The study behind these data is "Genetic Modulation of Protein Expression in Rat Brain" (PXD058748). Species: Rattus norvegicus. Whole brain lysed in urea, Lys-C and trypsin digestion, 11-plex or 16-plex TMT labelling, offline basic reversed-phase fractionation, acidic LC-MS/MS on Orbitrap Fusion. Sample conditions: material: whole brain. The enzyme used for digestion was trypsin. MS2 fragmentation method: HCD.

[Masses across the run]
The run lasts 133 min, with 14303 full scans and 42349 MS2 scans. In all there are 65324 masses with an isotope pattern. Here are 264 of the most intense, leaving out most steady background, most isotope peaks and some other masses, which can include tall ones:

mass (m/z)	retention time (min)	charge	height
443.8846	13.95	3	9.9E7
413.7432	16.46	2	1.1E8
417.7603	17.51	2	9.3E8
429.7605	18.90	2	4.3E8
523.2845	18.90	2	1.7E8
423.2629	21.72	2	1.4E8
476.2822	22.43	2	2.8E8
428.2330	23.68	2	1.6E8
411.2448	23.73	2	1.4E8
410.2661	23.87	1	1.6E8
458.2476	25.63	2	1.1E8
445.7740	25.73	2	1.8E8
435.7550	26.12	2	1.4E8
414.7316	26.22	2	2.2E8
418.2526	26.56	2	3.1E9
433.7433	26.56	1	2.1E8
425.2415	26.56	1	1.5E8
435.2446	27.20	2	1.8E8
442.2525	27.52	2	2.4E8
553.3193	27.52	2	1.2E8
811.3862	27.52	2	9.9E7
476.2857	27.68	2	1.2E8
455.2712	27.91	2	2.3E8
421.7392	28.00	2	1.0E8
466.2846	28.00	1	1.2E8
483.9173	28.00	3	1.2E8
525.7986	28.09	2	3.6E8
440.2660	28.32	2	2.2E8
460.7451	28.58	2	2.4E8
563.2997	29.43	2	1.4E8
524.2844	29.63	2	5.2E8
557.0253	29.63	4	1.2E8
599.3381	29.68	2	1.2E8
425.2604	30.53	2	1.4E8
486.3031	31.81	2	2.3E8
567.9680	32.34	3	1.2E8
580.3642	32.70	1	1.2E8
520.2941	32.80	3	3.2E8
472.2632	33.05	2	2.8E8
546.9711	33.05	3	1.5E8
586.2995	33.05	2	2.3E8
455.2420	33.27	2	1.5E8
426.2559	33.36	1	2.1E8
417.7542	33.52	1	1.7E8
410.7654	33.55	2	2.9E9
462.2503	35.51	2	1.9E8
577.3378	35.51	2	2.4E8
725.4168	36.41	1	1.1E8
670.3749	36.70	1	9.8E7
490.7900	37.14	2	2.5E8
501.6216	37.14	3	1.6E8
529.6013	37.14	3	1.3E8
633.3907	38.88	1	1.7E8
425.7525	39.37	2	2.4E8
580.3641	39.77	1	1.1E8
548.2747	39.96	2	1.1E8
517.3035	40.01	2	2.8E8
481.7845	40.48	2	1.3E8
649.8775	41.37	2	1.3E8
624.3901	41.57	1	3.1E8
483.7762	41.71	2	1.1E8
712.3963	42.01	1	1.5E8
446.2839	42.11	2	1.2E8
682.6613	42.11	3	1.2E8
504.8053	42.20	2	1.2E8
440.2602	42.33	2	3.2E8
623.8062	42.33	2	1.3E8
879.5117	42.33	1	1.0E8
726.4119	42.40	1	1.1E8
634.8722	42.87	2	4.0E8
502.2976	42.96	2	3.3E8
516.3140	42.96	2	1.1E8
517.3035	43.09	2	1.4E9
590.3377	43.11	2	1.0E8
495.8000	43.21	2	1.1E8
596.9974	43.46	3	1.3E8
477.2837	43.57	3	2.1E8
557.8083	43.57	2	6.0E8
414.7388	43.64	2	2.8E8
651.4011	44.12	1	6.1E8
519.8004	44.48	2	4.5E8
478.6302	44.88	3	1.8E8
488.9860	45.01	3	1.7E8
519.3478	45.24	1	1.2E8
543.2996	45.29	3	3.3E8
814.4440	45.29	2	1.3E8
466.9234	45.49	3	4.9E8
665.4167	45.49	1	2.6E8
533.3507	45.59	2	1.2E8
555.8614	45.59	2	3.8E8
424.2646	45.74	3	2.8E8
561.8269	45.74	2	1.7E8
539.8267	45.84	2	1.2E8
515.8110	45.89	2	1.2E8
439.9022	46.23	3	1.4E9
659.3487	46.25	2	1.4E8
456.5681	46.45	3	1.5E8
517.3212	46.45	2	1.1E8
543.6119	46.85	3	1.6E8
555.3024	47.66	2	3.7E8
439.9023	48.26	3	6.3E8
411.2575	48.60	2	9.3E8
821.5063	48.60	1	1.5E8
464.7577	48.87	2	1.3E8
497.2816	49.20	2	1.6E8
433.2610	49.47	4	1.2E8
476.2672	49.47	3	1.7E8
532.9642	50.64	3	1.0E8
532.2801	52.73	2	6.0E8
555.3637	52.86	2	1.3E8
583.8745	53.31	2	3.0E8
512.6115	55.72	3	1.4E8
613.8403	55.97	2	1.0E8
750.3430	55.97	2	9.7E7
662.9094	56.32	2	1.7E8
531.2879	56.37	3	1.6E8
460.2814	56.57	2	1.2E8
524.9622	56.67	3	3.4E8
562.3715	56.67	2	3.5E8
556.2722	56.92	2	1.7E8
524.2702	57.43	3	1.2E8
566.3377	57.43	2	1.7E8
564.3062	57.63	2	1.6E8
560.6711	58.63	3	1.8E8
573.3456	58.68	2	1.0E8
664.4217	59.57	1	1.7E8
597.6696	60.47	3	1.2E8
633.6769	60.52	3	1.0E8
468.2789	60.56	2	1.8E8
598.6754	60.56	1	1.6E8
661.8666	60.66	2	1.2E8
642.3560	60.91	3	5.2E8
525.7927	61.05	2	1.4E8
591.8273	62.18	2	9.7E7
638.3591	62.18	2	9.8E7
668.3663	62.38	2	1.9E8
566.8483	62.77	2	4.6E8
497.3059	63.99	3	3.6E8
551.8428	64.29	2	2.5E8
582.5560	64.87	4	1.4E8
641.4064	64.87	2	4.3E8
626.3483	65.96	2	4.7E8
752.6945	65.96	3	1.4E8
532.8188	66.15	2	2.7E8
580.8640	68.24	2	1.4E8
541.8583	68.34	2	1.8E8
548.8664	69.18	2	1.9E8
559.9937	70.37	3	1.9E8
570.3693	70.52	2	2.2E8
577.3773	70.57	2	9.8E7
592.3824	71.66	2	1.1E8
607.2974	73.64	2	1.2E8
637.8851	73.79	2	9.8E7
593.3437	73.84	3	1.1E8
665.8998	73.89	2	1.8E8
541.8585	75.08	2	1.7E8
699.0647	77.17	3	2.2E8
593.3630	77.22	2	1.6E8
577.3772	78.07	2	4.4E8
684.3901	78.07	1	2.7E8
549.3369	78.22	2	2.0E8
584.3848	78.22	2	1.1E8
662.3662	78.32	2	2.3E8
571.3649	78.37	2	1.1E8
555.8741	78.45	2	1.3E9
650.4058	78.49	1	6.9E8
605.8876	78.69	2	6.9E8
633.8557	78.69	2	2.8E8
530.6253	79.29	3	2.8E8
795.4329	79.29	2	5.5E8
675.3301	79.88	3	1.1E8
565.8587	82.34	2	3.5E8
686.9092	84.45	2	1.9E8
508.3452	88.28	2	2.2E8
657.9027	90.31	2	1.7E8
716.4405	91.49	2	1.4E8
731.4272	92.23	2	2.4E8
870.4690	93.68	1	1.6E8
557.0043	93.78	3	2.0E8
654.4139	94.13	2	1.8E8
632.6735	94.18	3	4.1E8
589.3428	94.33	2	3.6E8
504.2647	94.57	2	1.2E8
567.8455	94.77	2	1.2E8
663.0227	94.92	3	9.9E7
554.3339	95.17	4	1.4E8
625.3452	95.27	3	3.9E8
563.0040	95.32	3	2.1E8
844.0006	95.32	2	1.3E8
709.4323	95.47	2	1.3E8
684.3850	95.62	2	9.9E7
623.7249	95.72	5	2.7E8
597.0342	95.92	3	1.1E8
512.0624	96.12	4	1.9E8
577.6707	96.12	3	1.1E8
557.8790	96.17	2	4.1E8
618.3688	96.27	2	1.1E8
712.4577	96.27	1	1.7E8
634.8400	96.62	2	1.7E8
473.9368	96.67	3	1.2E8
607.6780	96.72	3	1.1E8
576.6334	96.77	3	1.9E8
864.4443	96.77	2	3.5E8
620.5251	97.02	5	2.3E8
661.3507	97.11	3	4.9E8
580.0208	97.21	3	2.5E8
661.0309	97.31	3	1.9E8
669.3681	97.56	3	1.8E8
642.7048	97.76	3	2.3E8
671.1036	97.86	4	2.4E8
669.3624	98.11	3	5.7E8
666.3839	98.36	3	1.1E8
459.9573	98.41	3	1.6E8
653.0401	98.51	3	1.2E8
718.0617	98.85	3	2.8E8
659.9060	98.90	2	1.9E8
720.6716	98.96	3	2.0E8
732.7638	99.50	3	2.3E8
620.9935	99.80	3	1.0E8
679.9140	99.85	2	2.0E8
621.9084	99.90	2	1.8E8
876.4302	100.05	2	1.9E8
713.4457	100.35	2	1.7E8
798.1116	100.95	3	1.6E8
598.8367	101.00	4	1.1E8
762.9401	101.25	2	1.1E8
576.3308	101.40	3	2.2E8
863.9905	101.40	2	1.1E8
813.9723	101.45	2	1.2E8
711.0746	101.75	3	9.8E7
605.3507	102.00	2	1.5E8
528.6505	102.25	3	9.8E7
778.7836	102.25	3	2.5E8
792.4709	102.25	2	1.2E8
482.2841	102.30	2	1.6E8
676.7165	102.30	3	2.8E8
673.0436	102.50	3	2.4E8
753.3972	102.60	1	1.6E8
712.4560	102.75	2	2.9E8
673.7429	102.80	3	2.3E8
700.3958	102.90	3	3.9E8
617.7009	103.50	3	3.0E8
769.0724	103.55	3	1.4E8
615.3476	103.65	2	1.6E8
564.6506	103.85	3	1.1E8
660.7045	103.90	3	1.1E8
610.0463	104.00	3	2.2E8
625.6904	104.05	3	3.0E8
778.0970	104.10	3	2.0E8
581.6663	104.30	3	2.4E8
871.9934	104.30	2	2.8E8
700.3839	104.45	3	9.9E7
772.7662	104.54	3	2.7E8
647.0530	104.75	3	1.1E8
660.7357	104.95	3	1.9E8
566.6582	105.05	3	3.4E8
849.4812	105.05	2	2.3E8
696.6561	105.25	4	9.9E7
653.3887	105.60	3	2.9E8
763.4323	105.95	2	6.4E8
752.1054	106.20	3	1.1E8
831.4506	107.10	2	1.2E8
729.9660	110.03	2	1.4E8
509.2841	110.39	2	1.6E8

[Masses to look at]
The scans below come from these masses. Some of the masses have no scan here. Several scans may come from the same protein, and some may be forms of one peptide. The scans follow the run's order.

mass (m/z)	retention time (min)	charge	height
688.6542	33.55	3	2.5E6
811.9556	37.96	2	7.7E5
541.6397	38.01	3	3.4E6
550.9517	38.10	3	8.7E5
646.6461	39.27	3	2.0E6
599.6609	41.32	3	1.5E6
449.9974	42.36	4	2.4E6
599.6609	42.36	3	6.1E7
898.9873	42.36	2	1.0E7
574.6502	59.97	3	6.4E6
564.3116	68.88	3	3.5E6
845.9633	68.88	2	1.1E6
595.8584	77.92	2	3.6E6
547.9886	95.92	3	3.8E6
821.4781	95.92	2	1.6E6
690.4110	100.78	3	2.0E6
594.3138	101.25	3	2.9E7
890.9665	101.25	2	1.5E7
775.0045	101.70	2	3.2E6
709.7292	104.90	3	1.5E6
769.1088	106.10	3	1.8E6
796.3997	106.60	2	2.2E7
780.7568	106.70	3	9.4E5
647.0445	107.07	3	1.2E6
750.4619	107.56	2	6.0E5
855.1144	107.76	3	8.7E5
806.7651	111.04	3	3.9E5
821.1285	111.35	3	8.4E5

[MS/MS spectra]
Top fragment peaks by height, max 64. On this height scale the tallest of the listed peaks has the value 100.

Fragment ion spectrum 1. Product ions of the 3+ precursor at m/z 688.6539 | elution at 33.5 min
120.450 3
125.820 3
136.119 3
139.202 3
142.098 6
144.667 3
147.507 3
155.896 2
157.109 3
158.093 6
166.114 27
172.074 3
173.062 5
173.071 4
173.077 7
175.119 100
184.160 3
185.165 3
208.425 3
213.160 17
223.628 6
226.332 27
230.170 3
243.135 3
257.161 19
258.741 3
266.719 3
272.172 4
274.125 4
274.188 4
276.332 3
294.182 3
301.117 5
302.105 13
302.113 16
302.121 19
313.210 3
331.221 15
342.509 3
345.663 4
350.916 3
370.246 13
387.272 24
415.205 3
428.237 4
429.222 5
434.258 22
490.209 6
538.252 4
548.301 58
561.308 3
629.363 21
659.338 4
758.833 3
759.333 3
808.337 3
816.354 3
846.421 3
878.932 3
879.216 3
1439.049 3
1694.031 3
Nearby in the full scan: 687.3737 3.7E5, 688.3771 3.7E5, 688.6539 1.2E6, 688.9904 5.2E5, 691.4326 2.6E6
Peak labels:
mz,ion
175.119,y1
548.301,b2
166.114,y2^2
434.258,b1
331.221,y2
490.209,y8^2
223.628,y3^2
158.093,y1-NH3
429.222,y3-NH3
538.252,int PPVED
345.663,y5^2
428.237,y3-H2O
759.333,y13^2 isotope
758.833,y13^2
294.182,int PPV
313.210,y2-H2O
157.109,y1-H2O
Leading candidate: [TMTpro]-ENPPVEDSSDEDDRR 99%
Protein: dolichyl-diphosphooligosaccharide--protein glycotransferase (Stt3b, A0ABK0L9F4)

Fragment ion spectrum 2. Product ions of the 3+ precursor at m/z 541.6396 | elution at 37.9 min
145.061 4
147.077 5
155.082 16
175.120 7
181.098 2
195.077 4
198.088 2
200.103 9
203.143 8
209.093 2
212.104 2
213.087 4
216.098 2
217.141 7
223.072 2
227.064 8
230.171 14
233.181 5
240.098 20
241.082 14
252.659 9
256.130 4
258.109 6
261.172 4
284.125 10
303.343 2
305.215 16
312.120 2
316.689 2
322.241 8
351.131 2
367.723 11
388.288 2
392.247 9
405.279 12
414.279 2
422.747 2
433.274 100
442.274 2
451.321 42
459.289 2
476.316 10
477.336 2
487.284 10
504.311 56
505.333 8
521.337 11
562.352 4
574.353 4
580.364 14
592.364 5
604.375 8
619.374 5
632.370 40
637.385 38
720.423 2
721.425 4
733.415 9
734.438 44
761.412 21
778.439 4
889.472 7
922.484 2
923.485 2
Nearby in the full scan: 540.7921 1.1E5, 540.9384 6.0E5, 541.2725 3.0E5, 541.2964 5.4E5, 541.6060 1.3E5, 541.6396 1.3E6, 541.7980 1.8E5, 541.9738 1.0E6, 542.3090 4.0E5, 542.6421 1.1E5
Peak labels:
mz,ion
433.274,b1
504.311,b2
734.438,y4
451.321,y1
632.370,b3
637.385,y3
761.412,b4
240.098,int QE-H2O
305.215,intact tag
155.082,int PG
580.364,y2
405.279,a1
367.723,y4^2
487.284,b2-NH3
476.316,a2
284.125,int PGE
200.103,int AQ
733.415,a4
604.375,a3
889.472,b5
258.109,int QE
619.374,y3-H2O
562.352,y2-H2O
422.747,y5-H2O^2
Leading candidate: [TMTpro]-QAQEQPGEK[TMTpro] 99%
Protein: Protein phosphatase 1 regulatory subunit (Ppp1r12b, A6ICC9)

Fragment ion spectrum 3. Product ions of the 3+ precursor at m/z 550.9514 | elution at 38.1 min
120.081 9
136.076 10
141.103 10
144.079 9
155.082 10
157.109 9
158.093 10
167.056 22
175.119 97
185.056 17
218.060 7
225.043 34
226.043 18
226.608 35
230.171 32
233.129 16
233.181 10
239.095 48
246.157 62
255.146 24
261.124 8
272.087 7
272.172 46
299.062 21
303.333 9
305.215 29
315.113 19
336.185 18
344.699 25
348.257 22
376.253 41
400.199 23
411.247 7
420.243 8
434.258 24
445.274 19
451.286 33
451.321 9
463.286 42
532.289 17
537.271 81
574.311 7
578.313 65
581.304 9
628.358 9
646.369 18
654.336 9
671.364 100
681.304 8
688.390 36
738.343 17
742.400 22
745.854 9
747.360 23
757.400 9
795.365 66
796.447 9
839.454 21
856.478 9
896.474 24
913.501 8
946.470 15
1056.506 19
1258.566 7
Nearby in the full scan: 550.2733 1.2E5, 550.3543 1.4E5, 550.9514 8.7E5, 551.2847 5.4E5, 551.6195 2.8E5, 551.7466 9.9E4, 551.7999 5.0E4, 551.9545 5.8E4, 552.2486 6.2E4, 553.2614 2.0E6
Peak labels:
mz,ion
671.364,y5-NH3
175.119,y1
537.271,y9^2
795.365,b5
578.313,b3
272.172,y2
463.286,b2
376.253,b1
688.390,y5
305.215,intact tag
344.699,y5^2
255.146,y2-NH3
896.474,y8-NH3
742.400,y6-NH3
348.257,a1
839.454,y7-NH3
315.113,int C[Carbamidomethyl]GP
445.274,b2-H2O
1056.506,y9-NH3
336.185,y5-NH3^2
738.343,b4
233.129,int PY-CO
155.082,int GP
158.093,y1-NH3
136.076,imm Y
157.109,y1-H2O
856.478,y7
261.124,int PY
913.501,y8
411.247,y3-NH3
1258.566,y11-NH3
218.060,int C[Carbamidomethyl]G
574.311,y4-NH3
Leading candidate: [TMTpro]-ASDC[Carbamidomethyl]GPAPYRPR 99%
Protein: SH2 domain containing 5 (Sh2d5, A0A096MJD8)

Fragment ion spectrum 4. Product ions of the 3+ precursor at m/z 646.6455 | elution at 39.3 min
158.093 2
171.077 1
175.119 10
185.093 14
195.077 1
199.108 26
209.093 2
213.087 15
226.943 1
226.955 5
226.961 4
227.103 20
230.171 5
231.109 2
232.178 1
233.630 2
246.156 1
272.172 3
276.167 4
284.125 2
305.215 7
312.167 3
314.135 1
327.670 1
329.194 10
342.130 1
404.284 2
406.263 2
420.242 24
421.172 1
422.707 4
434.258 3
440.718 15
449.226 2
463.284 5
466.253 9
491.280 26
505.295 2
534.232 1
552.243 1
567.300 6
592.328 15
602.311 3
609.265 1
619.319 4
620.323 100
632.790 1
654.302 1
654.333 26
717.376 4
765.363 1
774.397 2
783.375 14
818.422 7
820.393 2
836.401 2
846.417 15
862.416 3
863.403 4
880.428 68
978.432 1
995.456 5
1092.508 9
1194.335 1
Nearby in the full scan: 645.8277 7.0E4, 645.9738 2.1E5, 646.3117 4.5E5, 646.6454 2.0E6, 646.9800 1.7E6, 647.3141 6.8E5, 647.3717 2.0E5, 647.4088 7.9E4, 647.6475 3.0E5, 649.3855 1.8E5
Peak labels:
mz,ion
620.323,b3
880.428,y8
491.280,b2
199.108,int EP-CO
654.333,y6
420.242,b1
227.103,int EP
440.718,y8^2
846.417,b5
592.328,a3
213.087,int PD
185.093,int PD-CO
783.375,y7
175.119,y1
329.194,y3
1092.508,y10
466.253,y4
818.422,a5
305.215,intact tag
567.300,y5
463.284,a2
995.456,y9
717.376,b4
863.403,y8-NH3
862.416,y8-H2O
272.172,y2
602.311,b3-H2O
312.167,y3-NH3
158.093,y1-NH3
449.226,y4-NH3
233.630,y4^2
209.093,int EP-H2O
342.130,int EPD
609.265,int PESTHG
552.243,int PESTH
327.670,y6^2
765.363,y7-H2O
978.432,y9-NH3
314.135,int PES
Leading candidate: [TMTpro]-DAEPEPDPESTHGPR 99%
Protein: CKLF-like MARVEL transmembrane domain containing 3 (Cmtm3, A0A8I5ZUD6)

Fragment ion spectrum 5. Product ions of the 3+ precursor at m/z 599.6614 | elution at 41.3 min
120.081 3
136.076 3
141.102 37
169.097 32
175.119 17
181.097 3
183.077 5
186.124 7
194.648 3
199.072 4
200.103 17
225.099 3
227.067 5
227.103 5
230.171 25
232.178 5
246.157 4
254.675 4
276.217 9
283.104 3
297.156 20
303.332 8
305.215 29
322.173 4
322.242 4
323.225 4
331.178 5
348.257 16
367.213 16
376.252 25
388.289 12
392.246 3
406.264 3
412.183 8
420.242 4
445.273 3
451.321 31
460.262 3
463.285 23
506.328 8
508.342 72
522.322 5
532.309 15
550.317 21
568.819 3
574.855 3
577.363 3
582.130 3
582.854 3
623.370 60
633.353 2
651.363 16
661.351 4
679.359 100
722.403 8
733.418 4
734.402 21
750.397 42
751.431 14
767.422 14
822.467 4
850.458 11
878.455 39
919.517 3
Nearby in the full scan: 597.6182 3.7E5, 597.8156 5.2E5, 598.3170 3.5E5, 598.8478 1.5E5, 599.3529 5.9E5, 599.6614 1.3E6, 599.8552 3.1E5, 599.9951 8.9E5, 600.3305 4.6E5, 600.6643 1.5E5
Peak labels:
mz,ion
679.359,b4
508.342,y2
623.370,y3
750.397,b5
878.455,b6
141.102,int PA-CO
169.097,int PA
451.321,y1
305.215,intact tag
376.252,b1
463.285,b2
734.402,y4-NH3
550.317,b3
297.156,int AQP
200.103,int AQ
651.363,a4
367.213,y4-H2O^2
348.257,a1
532.309,b3-H2O
751.431,y4
850.458,a6
412.183,int PAQD
722.403,a5
522.322,a3
733.418,y4-H2O
254.675,y2^2
661.351,b4-H2O
822.467,y5
445.273,b2-H2O
919.517,y6
460.262,y6^2
Leading candidate: [TMTpro]-ASSEAQPAQDGK[TMTpro] 99%
Protein: Calcium/calmodulin-dependent protein kinase type IV (Camk4, P13234)

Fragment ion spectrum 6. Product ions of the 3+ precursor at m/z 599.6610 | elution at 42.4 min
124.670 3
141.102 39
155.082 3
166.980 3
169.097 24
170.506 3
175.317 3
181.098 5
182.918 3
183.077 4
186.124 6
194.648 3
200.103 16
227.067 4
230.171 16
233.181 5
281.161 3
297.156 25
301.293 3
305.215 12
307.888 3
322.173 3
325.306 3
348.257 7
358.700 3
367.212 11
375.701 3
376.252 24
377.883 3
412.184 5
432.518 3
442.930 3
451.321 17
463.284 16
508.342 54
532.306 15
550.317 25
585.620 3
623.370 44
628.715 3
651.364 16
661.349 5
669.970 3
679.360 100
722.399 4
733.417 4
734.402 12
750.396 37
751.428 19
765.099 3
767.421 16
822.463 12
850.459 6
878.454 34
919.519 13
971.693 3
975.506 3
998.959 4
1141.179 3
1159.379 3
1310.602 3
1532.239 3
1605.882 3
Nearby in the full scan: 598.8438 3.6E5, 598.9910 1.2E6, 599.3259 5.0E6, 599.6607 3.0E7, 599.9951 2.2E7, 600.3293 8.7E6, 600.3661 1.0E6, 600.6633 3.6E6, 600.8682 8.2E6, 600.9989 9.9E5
Same precursor as scan 5. Recurring here: scan 5's b5, b6, y1, y2, y3, y4, y5 and y6.
Peak labels:
mz,ion
679.360,b4
508.342,y2
623.370,y3
141.102,int PA-CO
750.396,b5
878.454,b6
297.156,int AQP
550.317,b3
169.097,int PA
376.252,b1
751.428,y4
451.321,y1
463.284,b2
200.103,int AQ
651.364,a4
532.306,b3-H2O
919.519,y6
822.463,y5
734.402,y4-NH3
305.215,intact tag
367.212,y4-H2O^2
348.257,a1
850.459,a6
661.349,b4-H2O
412.184,int PAQD
722.399,a5
733.417,y4-H2O
975.506,b7
Leading candidate: [TMTpro]-ASSEAQPAQDGK[TMTpro] 99%
Protein: Calcium/calmodulin-dependent protein kinase type IV (Camk4, P13234)

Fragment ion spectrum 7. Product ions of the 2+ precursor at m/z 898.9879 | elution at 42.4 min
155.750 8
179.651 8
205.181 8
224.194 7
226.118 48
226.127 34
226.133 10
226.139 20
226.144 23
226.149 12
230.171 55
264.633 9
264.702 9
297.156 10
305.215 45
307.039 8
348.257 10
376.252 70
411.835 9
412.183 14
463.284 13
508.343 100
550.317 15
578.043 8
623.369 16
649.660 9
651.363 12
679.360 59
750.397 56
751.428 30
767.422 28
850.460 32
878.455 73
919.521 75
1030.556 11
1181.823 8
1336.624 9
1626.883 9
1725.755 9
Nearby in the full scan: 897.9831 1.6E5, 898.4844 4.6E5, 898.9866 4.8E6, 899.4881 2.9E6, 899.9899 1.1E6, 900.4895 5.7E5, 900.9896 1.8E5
Same neutral mass as scan 6, in a different charge state and at about the same time. Shared peaks include that scan's b3, b4, b5, b6, y2, y3, y4 and y6.
Peak labels:
mz,ion
508.343,y2
919.521,y6
878.455,b6
376.252,b1
679.360,b4
750.397,b5
226.118,int QP
305.215,intact tag
850.460,a6
751.428,y4
623.369,y3
550.317,b3
412.183,int PAQD
463.284,b2
651.363,a4
1030.556,y7-NH3
297.156,int AQP
348.257,a1
Leading candidate: [TMTpro]-ASSEAQPAQDGK[TMTpro] 99%
Protein: Calcium/calmodulin-dependent protein kinase type IV (Camk4, P13234)

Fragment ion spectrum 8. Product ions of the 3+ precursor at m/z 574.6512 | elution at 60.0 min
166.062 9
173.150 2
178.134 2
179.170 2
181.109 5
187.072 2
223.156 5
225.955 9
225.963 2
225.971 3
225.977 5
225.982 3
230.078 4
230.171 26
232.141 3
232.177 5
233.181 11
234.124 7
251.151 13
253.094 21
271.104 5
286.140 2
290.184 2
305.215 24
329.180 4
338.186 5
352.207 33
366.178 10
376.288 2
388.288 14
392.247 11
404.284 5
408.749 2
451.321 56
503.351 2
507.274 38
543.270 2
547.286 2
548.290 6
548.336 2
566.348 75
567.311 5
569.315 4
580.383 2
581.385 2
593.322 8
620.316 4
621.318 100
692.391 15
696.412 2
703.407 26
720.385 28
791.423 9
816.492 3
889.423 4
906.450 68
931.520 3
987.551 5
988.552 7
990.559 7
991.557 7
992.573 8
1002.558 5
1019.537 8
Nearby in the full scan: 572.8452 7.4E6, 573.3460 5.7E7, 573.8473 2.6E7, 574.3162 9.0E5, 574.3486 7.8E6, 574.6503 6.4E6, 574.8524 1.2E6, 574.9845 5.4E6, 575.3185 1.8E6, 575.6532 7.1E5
Peak labels:
mz,ion
906.450,b7
352.207,y6^2
703.407,y6
305.215,intact tag
791.423,b6
1019.537,b8
988.552,y9
404.284,b1
329.180,int ISQ
816.492,y7
931.520,y8
548.336,b3
286.140,int GDI
376.288,a1
408.749,y7^2
Leading candidate: [TMTpro]-VGSDAGDISQLLSR 90%
Protein: Zinc finger protein 839 (Zfp839, F1M2B6)

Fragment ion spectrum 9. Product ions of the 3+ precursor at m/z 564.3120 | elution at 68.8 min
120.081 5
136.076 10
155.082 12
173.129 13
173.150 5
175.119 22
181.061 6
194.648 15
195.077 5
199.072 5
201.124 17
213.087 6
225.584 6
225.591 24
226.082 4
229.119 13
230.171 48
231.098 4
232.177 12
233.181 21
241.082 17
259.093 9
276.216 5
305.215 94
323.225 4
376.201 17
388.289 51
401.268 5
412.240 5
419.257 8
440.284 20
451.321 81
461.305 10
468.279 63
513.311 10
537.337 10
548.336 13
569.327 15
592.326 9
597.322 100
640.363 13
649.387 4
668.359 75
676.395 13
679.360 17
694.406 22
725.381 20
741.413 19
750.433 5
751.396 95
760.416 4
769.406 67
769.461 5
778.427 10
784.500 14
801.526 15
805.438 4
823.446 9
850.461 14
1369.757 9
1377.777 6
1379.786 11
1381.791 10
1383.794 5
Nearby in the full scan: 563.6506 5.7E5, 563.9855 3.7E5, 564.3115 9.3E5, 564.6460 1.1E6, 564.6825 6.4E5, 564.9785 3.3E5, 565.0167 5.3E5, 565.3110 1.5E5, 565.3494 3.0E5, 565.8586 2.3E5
Peak labels:
mz,ion
597.322,b2
751.396,b4-H2O
305.215,intact tag
451.321,y1
668.359,b3
769.406,b4
468.279,b1
694.406,y3
440.284,a1
741.413,a4
241.082,int EE-H2O
201.124,int TV
569.327,a2
850.461,b5-H2O
173.129,int TV-CO
229.119,int VE
640.363,a3
676.395,y3-H2O
548.336,y2-NH3
136.076,imm Y
823.446,y4
259.093,int EE
805.438,y4-H2O
231.098,int EE-CO
Leading candidate: [TMTpro]-YEATVEENK[TMTpro] 99%
Protein: RCG31143 (Mycbp, A6IS38)

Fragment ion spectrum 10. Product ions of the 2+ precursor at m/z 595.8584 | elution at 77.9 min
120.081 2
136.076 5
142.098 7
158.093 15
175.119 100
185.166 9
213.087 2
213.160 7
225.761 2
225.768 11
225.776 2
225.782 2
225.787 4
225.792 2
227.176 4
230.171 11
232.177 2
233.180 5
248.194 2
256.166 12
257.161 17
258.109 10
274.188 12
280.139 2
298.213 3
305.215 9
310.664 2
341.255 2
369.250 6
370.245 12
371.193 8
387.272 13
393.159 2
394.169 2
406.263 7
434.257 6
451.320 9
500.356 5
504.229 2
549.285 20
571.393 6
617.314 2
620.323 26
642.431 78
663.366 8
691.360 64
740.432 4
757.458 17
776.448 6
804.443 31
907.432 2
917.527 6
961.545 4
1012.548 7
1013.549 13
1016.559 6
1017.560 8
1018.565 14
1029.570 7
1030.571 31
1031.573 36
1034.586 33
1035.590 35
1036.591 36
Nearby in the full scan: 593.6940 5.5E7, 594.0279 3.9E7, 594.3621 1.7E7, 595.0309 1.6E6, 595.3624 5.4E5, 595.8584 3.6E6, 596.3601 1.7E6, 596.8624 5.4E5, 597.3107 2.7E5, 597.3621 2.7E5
Peak labels:
mz,ion
175.119,y1
642.431,y6
691.360,b4
804.443,b5
620.323,b3
549.285,b2
757.458,y7
257.161,y2-NH3
158.093,y1-NH3
387.272,y3
256.166,int AAI
274.188,y2
370.245,y3-NH3
258.109,int DAA
185.166,int LV-CO
305.215,intact tag
663.366,a4
371.193,int DAAI
213.160,int LV
406.263,a1
571.393,y5
917.527,b6
369.250,int AAIL
776.448,a5
434.257,b1
500.356,y4
227.176,int IL
740.432,y7-NH3
298.213,int AIL
Leading candidate: [TMTpro]-EDAAILVR 99%
Protein: Jouberin (Ahi1, Q6DTM3)

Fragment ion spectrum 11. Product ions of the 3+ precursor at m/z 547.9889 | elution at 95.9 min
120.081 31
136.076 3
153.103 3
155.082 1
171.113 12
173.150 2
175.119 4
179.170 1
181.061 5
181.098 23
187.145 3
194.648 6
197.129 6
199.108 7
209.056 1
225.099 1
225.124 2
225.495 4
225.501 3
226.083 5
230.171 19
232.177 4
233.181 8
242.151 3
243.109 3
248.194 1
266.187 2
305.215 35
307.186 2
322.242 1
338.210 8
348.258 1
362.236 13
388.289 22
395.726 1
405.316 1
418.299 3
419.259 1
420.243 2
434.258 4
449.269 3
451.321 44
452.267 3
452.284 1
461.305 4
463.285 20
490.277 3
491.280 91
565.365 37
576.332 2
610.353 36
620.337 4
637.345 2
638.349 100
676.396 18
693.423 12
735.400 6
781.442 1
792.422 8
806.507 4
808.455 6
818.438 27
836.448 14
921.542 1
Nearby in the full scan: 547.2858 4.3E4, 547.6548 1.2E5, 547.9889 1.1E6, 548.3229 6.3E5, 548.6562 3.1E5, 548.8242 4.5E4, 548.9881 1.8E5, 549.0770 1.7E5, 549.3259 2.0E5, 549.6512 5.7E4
Peak labels:
mz,ion
638.349,b3
491.280,b2
451.321,y1
565.365,y2
610.353,a3
305.215,intact tag
120.081,imm F
818.438,b5-H2O
181.098,int PT-H2O
463.285,a2
676.396,y3-NH3
836.448,b5
362.236,b1
171.113,int PT-CO
693.423,y3
199.108,int PT
735.400,b4
808.455,a5
620.337,b3-H2O
806.507,y4
242.151,int LQ
243.109,int QN
Leading candidate: [TMTpro]-GEFPTLQNK[TMTpro] 99%
Protein: Enhancer trap locus 4 (Etl4, A0A8I6GEH8)

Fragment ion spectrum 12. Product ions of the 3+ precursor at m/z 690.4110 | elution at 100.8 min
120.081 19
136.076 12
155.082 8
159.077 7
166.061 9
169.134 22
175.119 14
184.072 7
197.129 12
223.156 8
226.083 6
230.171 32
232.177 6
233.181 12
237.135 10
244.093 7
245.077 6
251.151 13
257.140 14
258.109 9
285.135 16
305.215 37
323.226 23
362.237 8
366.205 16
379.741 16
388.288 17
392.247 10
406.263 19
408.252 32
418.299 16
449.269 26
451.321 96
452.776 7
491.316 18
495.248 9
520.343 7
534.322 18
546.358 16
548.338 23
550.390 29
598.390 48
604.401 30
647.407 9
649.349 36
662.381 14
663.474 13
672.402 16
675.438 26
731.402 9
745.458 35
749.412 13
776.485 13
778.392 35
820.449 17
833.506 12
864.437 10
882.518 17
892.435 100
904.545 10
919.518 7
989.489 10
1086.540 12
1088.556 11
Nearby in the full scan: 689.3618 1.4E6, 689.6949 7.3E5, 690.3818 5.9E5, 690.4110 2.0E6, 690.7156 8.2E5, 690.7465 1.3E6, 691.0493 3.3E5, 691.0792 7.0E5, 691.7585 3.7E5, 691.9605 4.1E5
Peak labels:
mz,ion
451.321,y1
305.215,intact tag
604.401,b3
550.390,y2
675.438,b4
491.316,b2
663.474,y3
776.485,b5
833.506,b6
392.247,b1
904.545,b7
Leading candidate: [TMTpro]-SVLATGASSAQELVK[TMTpro] 99%
Protein: Rap associating with DIL domain (Radil, A0A8I5ZWZ1)

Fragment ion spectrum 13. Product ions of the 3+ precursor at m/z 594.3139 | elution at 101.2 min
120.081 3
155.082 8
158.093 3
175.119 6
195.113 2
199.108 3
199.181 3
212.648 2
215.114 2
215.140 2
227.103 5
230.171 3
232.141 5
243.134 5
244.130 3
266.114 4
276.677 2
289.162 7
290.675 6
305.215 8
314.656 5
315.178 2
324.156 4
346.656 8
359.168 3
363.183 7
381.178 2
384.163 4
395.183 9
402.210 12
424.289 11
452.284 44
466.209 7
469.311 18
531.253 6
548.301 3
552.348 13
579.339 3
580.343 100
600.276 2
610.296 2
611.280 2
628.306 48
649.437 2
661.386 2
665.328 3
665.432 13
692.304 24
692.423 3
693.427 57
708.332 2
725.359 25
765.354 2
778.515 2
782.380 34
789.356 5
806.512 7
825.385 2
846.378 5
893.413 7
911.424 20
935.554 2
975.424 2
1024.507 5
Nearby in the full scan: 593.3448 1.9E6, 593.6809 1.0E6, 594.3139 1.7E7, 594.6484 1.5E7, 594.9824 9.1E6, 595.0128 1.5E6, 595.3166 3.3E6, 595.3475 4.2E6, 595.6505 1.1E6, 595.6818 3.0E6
Peak labels:
mz,ion
580.343,b2
693.427,b3
628.306,y6-CH4SO
452.284,b1
782.380,y8-CH4SO
725.359,y7-CH4SO
692.304,y6
911.424,y9-CH4SO
665.432,a3
552.348,a2
402.210,y4-CH4SO
424.289,a1
395.183,y7^2
155.082,int GP
346.656,y6^2
305.215,intact tag
466.209,y4
806.512,b4
363.183,y7-CH4SO^2
531.253,y5-CH4SO
175.119,y1
846.378,y8
314.656,y6-CH4SO^2
232.141,y2
789.356,y7
227.103,int PE
243.134,int LE
1024.507,y10-CH4SO
324.156,int PPE
199.108,int PE-CO
158.093,y1-NH3
665.328,y12^2
120.081,imm F
215.140,int LE-CO
215.114,y2-NH3
195.113,int PP
935.554,b5
975.424,y9
778.515,a4
315.178,y3-CH4SO
381.178,int EGPP
Leading candidate: [TMTpro]-FQLLEGPPESM[Oxidation]GR 99%
Protein: Rab GDP dissociation inhibitor alpha (Gdi1, P50398)

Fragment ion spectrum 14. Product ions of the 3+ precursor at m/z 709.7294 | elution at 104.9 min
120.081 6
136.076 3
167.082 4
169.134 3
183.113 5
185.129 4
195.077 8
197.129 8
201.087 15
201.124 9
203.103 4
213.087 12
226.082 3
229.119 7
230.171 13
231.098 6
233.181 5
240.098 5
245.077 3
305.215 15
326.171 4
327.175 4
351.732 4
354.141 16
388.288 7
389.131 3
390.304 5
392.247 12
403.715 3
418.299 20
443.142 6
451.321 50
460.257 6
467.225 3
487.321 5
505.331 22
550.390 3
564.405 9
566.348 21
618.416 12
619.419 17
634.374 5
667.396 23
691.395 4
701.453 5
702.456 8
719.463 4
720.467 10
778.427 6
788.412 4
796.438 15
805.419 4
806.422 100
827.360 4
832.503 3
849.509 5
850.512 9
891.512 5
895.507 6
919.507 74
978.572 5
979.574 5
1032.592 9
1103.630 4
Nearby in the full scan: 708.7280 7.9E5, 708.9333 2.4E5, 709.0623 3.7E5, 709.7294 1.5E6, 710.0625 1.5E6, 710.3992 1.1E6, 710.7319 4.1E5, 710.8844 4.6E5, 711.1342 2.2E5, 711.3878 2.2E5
Peak labels:
mz,ion
806.422,b5
919.507,b6
451.321,y1
667.396,y3
505.331,b2
566.348,y2
418.299,b1
305.215,intact tag
796.438,y4
201.087,int AE
213.087,int ET-H2O
1032.592,b7
201.124,int DL-CO
229.119,int DL
231.098,int ET
778.427,y4-H2O
895.507,y5
634.374,b3
487.321,b2-H2O
390.304,a1
891.512,a6
691.395,b4
185.129,int IA
1103.630,b8
203.103,int ET-CO
788.412,b5-H2O
389.131,int SEGD
Leading candidate: [TMTpro]-ISEGDLIAEVETDK[TMTpro] 99%
Protein: Dihydrolipoyllysine-residue acetyltransferase component of pyruvate dehydrogenase complex, mitochondrial (Dlat, P08461)

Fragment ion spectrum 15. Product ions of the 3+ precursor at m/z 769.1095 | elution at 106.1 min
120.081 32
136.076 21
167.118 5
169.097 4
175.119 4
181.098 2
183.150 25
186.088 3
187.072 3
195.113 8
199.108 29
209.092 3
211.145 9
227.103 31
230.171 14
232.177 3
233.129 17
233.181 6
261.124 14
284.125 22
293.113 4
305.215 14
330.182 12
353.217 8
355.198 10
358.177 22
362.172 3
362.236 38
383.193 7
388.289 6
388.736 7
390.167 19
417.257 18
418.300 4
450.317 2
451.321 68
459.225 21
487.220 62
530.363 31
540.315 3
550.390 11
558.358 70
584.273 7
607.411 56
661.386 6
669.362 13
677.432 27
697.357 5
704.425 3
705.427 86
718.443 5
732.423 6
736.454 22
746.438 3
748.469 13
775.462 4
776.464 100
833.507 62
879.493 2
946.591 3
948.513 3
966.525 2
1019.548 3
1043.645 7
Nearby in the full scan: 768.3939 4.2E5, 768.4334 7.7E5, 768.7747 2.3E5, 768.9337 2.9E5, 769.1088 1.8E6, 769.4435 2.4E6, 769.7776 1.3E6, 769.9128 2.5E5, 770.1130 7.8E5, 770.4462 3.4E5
Peak labels:
mz,ion
776.464,b5
705.427,b4
558.358,b3
451.321,y1
833.507,y5
487.220,int PPYE
607.411,y3
362.236,b1
120.081,imm F
530.363,a3
227.103,int EP
199.108,int EP-CO
677.432,a4
183.150,int PL-CO
358.177,int PPY
284.125,int PEG
736.454,y4
136.076,imm Y
390.167,int PYE
417.257,y5^2
233.129,int PY-CO
305.215,intact tag
261.124,int PY
748.469,a5
550.390,y2
211.145,int PL
195.113,int PP
584.273,int PPYEP
1043.645,y7
383.193,int PEGV
718.443,y4-H2O
697.357,int PPYEPL
167.118,int PP-CO
169.097,int AP
293.113,int YE
209.092,int EP-H2O
946.591,y6
187.072,int EG
Leading candidate: [TMTpro]-GPVFAPPYEPLPEGVK[TMTpro] 99%
Protein: DNA topoisomerase 1 (Top1, Q9WUL0)

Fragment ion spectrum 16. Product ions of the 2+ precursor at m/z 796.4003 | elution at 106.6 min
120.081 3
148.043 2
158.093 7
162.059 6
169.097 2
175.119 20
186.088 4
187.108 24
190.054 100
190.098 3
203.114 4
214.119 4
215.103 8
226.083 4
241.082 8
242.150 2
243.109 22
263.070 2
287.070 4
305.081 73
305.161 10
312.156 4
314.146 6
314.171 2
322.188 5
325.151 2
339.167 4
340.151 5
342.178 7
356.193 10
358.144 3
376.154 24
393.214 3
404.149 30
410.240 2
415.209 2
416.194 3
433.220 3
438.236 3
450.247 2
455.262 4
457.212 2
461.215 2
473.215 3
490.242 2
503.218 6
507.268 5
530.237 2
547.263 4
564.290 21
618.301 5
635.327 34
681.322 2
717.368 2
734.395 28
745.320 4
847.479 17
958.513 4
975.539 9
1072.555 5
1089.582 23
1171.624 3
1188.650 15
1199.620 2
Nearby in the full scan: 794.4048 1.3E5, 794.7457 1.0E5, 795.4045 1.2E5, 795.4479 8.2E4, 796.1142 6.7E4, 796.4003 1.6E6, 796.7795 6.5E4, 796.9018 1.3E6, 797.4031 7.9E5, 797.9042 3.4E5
Peak labels:
mz,ion
190.054,b1
305.081,b2
635.327,y6
404.149,b3
734.395,y7
376.154,a3
187.108,int DV-CO
1089.582,y10
243.109,int NQ
564.290,y5
175.119,y1
847.479,y8
1188.650,y11
356.193,int NQL
305.161,y2-NH3
975.539,y9
215.103,int DV
241.082,b2-CH4SO
342.178,int VNQ
158.093,y1-NH3
503.218,b4
314.146,int AGGQ
162.059,a1
1072.555,y10-NH3
322.188,y2
507.268,y4
340.151,b3-CH4SO
618.301,y6-NH3
186.088,int GQ
287.070,b2-H2O
547.263,y5-NH3
958.513,y9-NH3
745.320,b6
455.262,int VNQL
214.119,int VN
433.220,y3-NH3
1171.624,y11-NH3
120.081,imm F
314.171,int DVV
681.322,b6-CH4SO
450.247,y3
490.242,y4-NH3
242.150,int QL
717.368,y7-NH3
Leading candidate: [Acetyl]-M[Oxidation]DVVNQLVAGGQFR 99%
Protein: Synaptophysin (Syp, P07825)

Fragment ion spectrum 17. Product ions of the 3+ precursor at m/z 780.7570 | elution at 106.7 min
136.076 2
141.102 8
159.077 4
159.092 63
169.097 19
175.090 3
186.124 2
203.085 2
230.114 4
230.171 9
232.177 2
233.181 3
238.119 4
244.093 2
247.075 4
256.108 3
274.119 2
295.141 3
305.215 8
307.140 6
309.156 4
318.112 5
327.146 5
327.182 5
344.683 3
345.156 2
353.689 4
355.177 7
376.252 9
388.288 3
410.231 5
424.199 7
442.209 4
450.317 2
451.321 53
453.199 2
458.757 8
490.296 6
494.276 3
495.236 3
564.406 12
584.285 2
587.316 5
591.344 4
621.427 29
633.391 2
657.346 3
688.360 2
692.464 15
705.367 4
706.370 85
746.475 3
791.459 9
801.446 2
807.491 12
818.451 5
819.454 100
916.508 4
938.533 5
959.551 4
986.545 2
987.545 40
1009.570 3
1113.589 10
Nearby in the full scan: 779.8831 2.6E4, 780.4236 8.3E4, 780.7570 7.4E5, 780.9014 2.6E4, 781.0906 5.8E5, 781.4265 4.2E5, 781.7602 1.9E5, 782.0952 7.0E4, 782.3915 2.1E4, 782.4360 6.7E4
Peak labels:
mz,ion
819.454,b5
706.370,b4
159.092,imm W
451.321,y1
987.545,b7
621.427,y3
169.097,int PA
692.464,y4
807.491,y5
564.406,y2
376.252,b1
791.459,a5
141.102,int PA-CO
305.215,intact tag
355.177,int PAW
490.296,b2
938.533,y6
327.146,int AWS-H2O
318.112,int AMD
959.551,a7
591.344,b3
247.075,int MD
230.114,int SAA
916.508,b6
159.077,int SA
442.209,int PAWS
1009.570,y7
256.108,int WS-H2O
175.090,int AM-CO
244.093,int DAG
274.119,int WS
203.085,int AM
584.285,int PAWSAA
345.156,int AWS
801.446,b5-H2O
688.360,b4-H2O
Leading candidate: [TMTpro]-ANTDLPAWSAAMDAGLK[TMTpro] 99%
Protein: Triokinase/FMN cyclase (Tkfc, Q4KLZ6)

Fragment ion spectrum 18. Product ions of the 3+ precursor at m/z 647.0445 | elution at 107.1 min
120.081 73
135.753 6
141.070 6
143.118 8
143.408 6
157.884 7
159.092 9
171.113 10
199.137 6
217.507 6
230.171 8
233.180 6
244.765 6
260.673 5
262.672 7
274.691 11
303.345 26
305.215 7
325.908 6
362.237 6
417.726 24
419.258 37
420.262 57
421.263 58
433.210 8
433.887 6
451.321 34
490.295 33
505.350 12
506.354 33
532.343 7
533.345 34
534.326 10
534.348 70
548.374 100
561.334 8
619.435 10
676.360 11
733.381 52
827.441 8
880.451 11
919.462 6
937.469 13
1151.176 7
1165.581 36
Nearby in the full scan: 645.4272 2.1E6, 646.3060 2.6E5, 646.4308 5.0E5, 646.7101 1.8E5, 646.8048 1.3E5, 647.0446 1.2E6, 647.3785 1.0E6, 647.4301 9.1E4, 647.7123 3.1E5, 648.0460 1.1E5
Peak labels:
mz,ion
548.374,y2
120.081,imm F
733.381,b5
1165.581,b9
451.321,y1
490.295,b2
937.469,b7
676.360,b4
880.451,b6
274.691,y2^2
171.113,int GL
433.210,int FGLD
561.334,b3
143.118,int GL-CO
305.215,intact tag
362.237,b1
919.462,b7-H2O
Leading candidate: [TMTpro]-GQADGFGLDILPK[TMTpro] 99%
Protein: Formin 2 (Fmn2, A0A8I6AUE2)

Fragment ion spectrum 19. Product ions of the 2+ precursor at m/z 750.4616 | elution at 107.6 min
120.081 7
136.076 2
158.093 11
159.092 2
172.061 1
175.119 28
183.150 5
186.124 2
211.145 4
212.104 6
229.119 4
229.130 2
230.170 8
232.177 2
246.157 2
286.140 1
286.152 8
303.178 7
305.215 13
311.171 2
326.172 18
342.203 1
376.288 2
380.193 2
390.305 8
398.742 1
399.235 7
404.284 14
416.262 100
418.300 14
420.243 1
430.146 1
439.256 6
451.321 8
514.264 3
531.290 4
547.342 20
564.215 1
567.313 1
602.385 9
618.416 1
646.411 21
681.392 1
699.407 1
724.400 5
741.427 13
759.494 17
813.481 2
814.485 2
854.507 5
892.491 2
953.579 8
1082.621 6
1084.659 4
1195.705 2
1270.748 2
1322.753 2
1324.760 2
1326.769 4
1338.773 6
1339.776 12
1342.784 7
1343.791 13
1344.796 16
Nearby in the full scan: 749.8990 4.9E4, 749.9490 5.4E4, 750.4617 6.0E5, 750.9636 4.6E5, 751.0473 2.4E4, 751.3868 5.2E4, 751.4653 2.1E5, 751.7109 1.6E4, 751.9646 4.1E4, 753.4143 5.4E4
Peak labels:
mz,ion
416.262,y4
175.119,y1
646.411,b3
547.342,b2
326.172,int PID
759.494,b4
418.300,b1
305.215,intact tag
741.427,y7
158.093,y1-NH3
286.152,y3-NH3
390.305,a1
953.579,y9
303.178,y3
399.235,y4-NH3
439.256,int EVLP
1082.621,y10
183.150,int LP-CO
854.507,y8
724.400,y7-NH3
1084.659,b7
211.145,int LP
531.290,y5
229.119,int EV
514.264,y5-NH3
246.157,y2
229.130,y2-NH3
618.416,a3
567.313,int PIDIGA
286.140,int DIG
342.203,int EVL
Leading candidate: [TMTpro]-IEVLPIDIGAR 99%
Protein: USP6 N-terminal-like protein (Usp6nl, A0A8I6AXD4)

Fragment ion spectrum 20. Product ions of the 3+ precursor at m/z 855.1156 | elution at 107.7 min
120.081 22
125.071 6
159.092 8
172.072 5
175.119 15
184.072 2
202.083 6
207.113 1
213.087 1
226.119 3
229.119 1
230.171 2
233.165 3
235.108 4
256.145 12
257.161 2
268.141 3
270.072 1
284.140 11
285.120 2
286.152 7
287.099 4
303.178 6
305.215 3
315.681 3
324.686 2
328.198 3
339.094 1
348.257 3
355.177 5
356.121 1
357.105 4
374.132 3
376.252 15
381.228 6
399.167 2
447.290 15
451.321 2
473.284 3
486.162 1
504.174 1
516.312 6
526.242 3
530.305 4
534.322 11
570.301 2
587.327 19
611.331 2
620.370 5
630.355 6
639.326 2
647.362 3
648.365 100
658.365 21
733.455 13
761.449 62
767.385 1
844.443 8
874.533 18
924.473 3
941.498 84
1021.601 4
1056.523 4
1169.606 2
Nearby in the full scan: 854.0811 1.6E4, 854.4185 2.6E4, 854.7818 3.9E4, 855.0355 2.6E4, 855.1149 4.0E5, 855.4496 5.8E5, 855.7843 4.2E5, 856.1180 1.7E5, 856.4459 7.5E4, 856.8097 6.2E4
Peak labels:
mz,ion
648.365,b4
941.498,y9
761.449,b5
120.081,imm F
658.365,y7
587.327,y6
874.533,b6
447.290,b2
175.119,y1
376.252,b1
733.455,a5
256.145,int PW-CO
534.322,b3
284.140,int PW
844.443,y8
159.092,imm W
286.152,y2-NH3
516.312,b3-H2O
630.355,b4-H2O
202.083,int SN
303.178,y2
620.370,a4
355.177,int PWA
172.072,int NG
530.305,y5
235.108,int FS
287.099,int NGD
1056.523,y10
1021.601,b7
526.242,int PWAGGG
473.284,y4
924.473,y9-NH3
348.257,a1
305.215,intact tag
374.132,int SNGD
1169.606,y11
184.072,int SN-H2O
570.301,y6-NH3
399.167,int DPW
207.113,int FS-CO
213.087,int DP
229.119,int DL
Leading candidate: [TMTpro]-AASNIIFSNGDLDPWAGGGIQR 99%
Protein: Dipeptidyl peptidase 2 (Dpp7, Q9EPB1)

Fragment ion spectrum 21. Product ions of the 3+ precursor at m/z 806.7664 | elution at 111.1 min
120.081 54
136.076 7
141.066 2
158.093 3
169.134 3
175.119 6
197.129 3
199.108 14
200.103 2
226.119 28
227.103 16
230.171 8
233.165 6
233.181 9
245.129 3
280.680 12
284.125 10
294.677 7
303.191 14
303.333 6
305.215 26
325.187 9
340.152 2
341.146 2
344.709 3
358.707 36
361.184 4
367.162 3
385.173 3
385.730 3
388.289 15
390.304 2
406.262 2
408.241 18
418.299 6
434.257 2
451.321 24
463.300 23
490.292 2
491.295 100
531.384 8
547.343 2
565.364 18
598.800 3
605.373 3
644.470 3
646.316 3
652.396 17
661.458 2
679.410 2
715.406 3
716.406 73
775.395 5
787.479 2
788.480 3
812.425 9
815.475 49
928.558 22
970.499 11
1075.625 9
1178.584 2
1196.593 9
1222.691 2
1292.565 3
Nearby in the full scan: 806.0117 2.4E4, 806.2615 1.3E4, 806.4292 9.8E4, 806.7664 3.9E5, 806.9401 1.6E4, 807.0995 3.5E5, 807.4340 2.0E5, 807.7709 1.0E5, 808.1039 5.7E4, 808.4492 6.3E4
Peak labels:
mz,ion
491.295,b1
716.406,b3
120.081,imm F
815.475,b4
226.119,int PQ
305.215,intact tag
451.321,y1
463.300,a1
928.558,b5
565.364,y2
652.396,y3
227.103,int PE
199.108,int PE-CO
970.499,y6
284.125,int PEG
325.187,int PQV
812.425,y4
1196.593,y8
1075.625,b6
385.173,int PEGT
598.800,y8^2
245.129,int FP
787.479,a4
1178.584,y8-H2O
1222.691,b7
Leading candidate: [TMTpro]-WPQVLFFPEGTC[Carbamidomethyl]SNK[TMTpro] 99%
Protein: 1-acylglycerol-3-phosphate O-acyltransferase 7 (Lysophosphatidic acid acyltransferase, eta) (Predicted) (Lpcat4, A6HP43)

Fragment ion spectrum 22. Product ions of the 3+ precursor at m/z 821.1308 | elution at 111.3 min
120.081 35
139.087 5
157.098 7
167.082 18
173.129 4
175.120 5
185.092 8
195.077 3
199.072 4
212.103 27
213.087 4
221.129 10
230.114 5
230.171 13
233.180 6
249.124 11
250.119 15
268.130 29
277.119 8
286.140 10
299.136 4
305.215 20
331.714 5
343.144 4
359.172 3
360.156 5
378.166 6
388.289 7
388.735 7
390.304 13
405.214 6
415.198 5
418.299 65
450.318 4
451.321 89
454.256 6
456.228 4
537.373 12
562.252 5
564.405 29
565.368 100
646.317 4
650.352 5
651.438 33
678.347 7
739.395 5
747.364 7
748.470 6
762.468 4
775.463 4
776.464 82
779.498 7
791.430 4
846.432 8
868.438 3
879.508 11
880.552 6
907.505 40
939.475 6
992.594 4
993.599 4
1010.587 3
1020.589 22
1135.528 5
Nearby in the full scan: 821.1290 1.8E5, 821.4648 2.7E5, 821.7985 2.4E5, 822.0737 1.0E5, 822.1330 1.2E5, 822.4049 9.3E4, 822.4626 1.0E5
Peak labels:
mz,ion
565.368,b2
451.321,y1
776.464,b4
418.299,b1
907.505,b5
120.081,imm F
651.438,y3
268.130,int PST-H2O
564.405,y2
212.103,int PN
1020.589,b6
305.215,intact tag
167.082,int PS-H2O
390.304,a1
537.373,a2
249.124,int TF
879.508,a5
221.129,int TF-CO
286.140,int PST
277.119,int FE
185.092,int PS
779.498,y4
157.098,int PS-CO
880.552,y5
748.470,a4
378.166,int TFE
230.114,int TQ
562.252,int PSTFE
360.156,int TFE-H2O
993.599,a6 isotope
343.144,int PNM
992.594,a6
456.228,int PNML
762.468,y4-NH3
359.172,int FPN
Leading candidate: [TMTpro]-LFPNMLPSTFETQSIK[TMTpro] 99%
Protein: Mitochondrial proton/calcium exchanger protein (Letm1, Q5XIN6)

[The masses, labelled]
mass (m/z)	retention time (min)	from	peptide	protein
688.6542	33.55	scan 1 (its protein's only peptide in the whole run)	[TMTpro]-ENPPVEDSSDEDDRR	Stt3b (rests on one peptide)
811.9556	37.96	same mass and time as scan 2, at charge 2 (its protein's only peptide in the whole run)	[TMTpro]-QAQEQPGEK[TMTpro]	Ppp1r12b (rests on one peptide)
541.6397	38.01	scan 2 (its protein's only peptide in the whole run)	[TMTpro]-QAQEQPGEK[TMTpro]	Ppp1r12b (rests on one peptide)
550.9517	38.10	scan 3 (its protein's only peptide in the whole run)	[TMTpro]-ASDC[Carbamidomethyl]GPAPYRPR	Sh2d5 (rests on one peptide)
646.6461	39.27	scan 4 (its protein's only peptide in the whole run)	[TMTpro]-DAEPEPDPESTHGPR	Cmtm3 (rests on one peptide)
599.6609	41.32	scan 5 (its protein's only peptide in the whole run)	[TMTpro]-ASSEAQPAQDGK[TMTpro]	Camk4 (rests on one peptide)
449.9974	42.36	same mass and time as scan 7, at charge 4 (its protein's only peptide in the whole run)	[TMTpro]-ASSEAQPAQDGK[TMTpro]	Camk4 (rests on one peptide)
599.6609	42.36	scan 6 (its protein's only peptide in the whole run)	[TMTpro]-ASSEAQPAQDGK[TMTpro]	Camk4 (rests on one peptide)
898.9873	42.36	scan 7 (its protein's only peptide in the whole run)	[TMTpro]-ASSEAQPAQDGK[TMTpro]	Camk4 (rests on one peptide)
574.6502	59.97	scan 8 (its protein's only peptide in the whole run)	[TMTpro]-VGSDAGDISQLLSR	Zfp839 (rests on one peptide)
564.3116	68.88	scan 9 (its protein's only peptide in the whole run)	[TMTpro]-YEATVEENK[TMTpro]	Mycbp (rests on one peptide)
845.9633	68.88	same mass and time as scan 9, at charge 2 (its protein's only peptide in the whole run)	[TMTpro]-YEATVEENK[TMTpro]	Mycbp (rests on one peptide)
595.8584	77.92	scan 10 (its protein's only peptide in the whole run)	[TMTpro]-EDAAILVR	Ahi1 (rests on one peptide)
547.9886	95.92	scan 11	[TMTpro]-GEFPTLQNK[TMTpro]	Etl4
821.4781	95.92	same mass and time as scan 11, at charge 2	[TMTpro]-GEFPTLQNK[TMTpro]	Etl4
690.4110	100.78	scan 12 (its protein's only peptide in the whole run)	[TMTpro]-SVLATGASSAQELVK[TMTpro]	Radil (rests on one peptide)
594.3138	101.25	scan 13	[TMTpro]-FQLLEGPPESM[Oxidation]GR	Gdi1
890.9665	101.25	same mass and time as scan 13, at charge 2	[TMTpro]-FQLLEGPPESM[Oxidation]GR	Gdi1
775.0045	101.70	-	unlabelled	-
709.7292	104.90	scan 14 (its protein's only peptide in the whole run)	[TMTpro]-ISEGDLIAEVETDK[TMTpro]	Dlat (rests on one peptide)
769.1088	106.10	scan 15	[TMTpro]-GPVFAPPYEPLPEGVK[TMTpro]	Top1
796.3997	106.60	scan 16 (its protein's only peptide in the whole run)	[Acetyl]-M[Oxidation]DVVNQLVAGGQFR	Syp (rests on one peptide)
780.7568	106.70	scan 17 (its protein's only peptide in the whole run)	[TMTpro]-ANTDLPAWSAAMDAGLK[TMTpro]	Tkfc (rests on one peptide)
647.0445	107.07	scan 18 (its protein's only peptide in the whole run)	[TMTpro]-GQADGFGLDILPK[TMTpro]	Fmn2 (rests on one peptide)
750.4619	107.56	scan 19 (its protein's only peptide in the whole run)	[TMTpro]-IEVLPIDIGAR	Usp6nl (rests on one peptide)
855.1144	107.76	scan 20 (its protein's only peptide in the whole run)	[TMTpro]-AASNIIFSNGDLDPWAGGGIQR	Dpp7 (rests on one peptide)
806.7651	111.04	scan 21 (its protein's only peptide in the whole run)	[TMTpro]-WPQVLFFPEGTC[Carbamidomethyl]SNK[TMTpro]	Lpcat4 (rests on one peptide)
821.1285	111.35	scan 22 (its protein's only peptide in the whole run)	[TMTpro]-LFPNMLPSTFETQSIK[TMTpro]	Letm1 (rests on one peptide)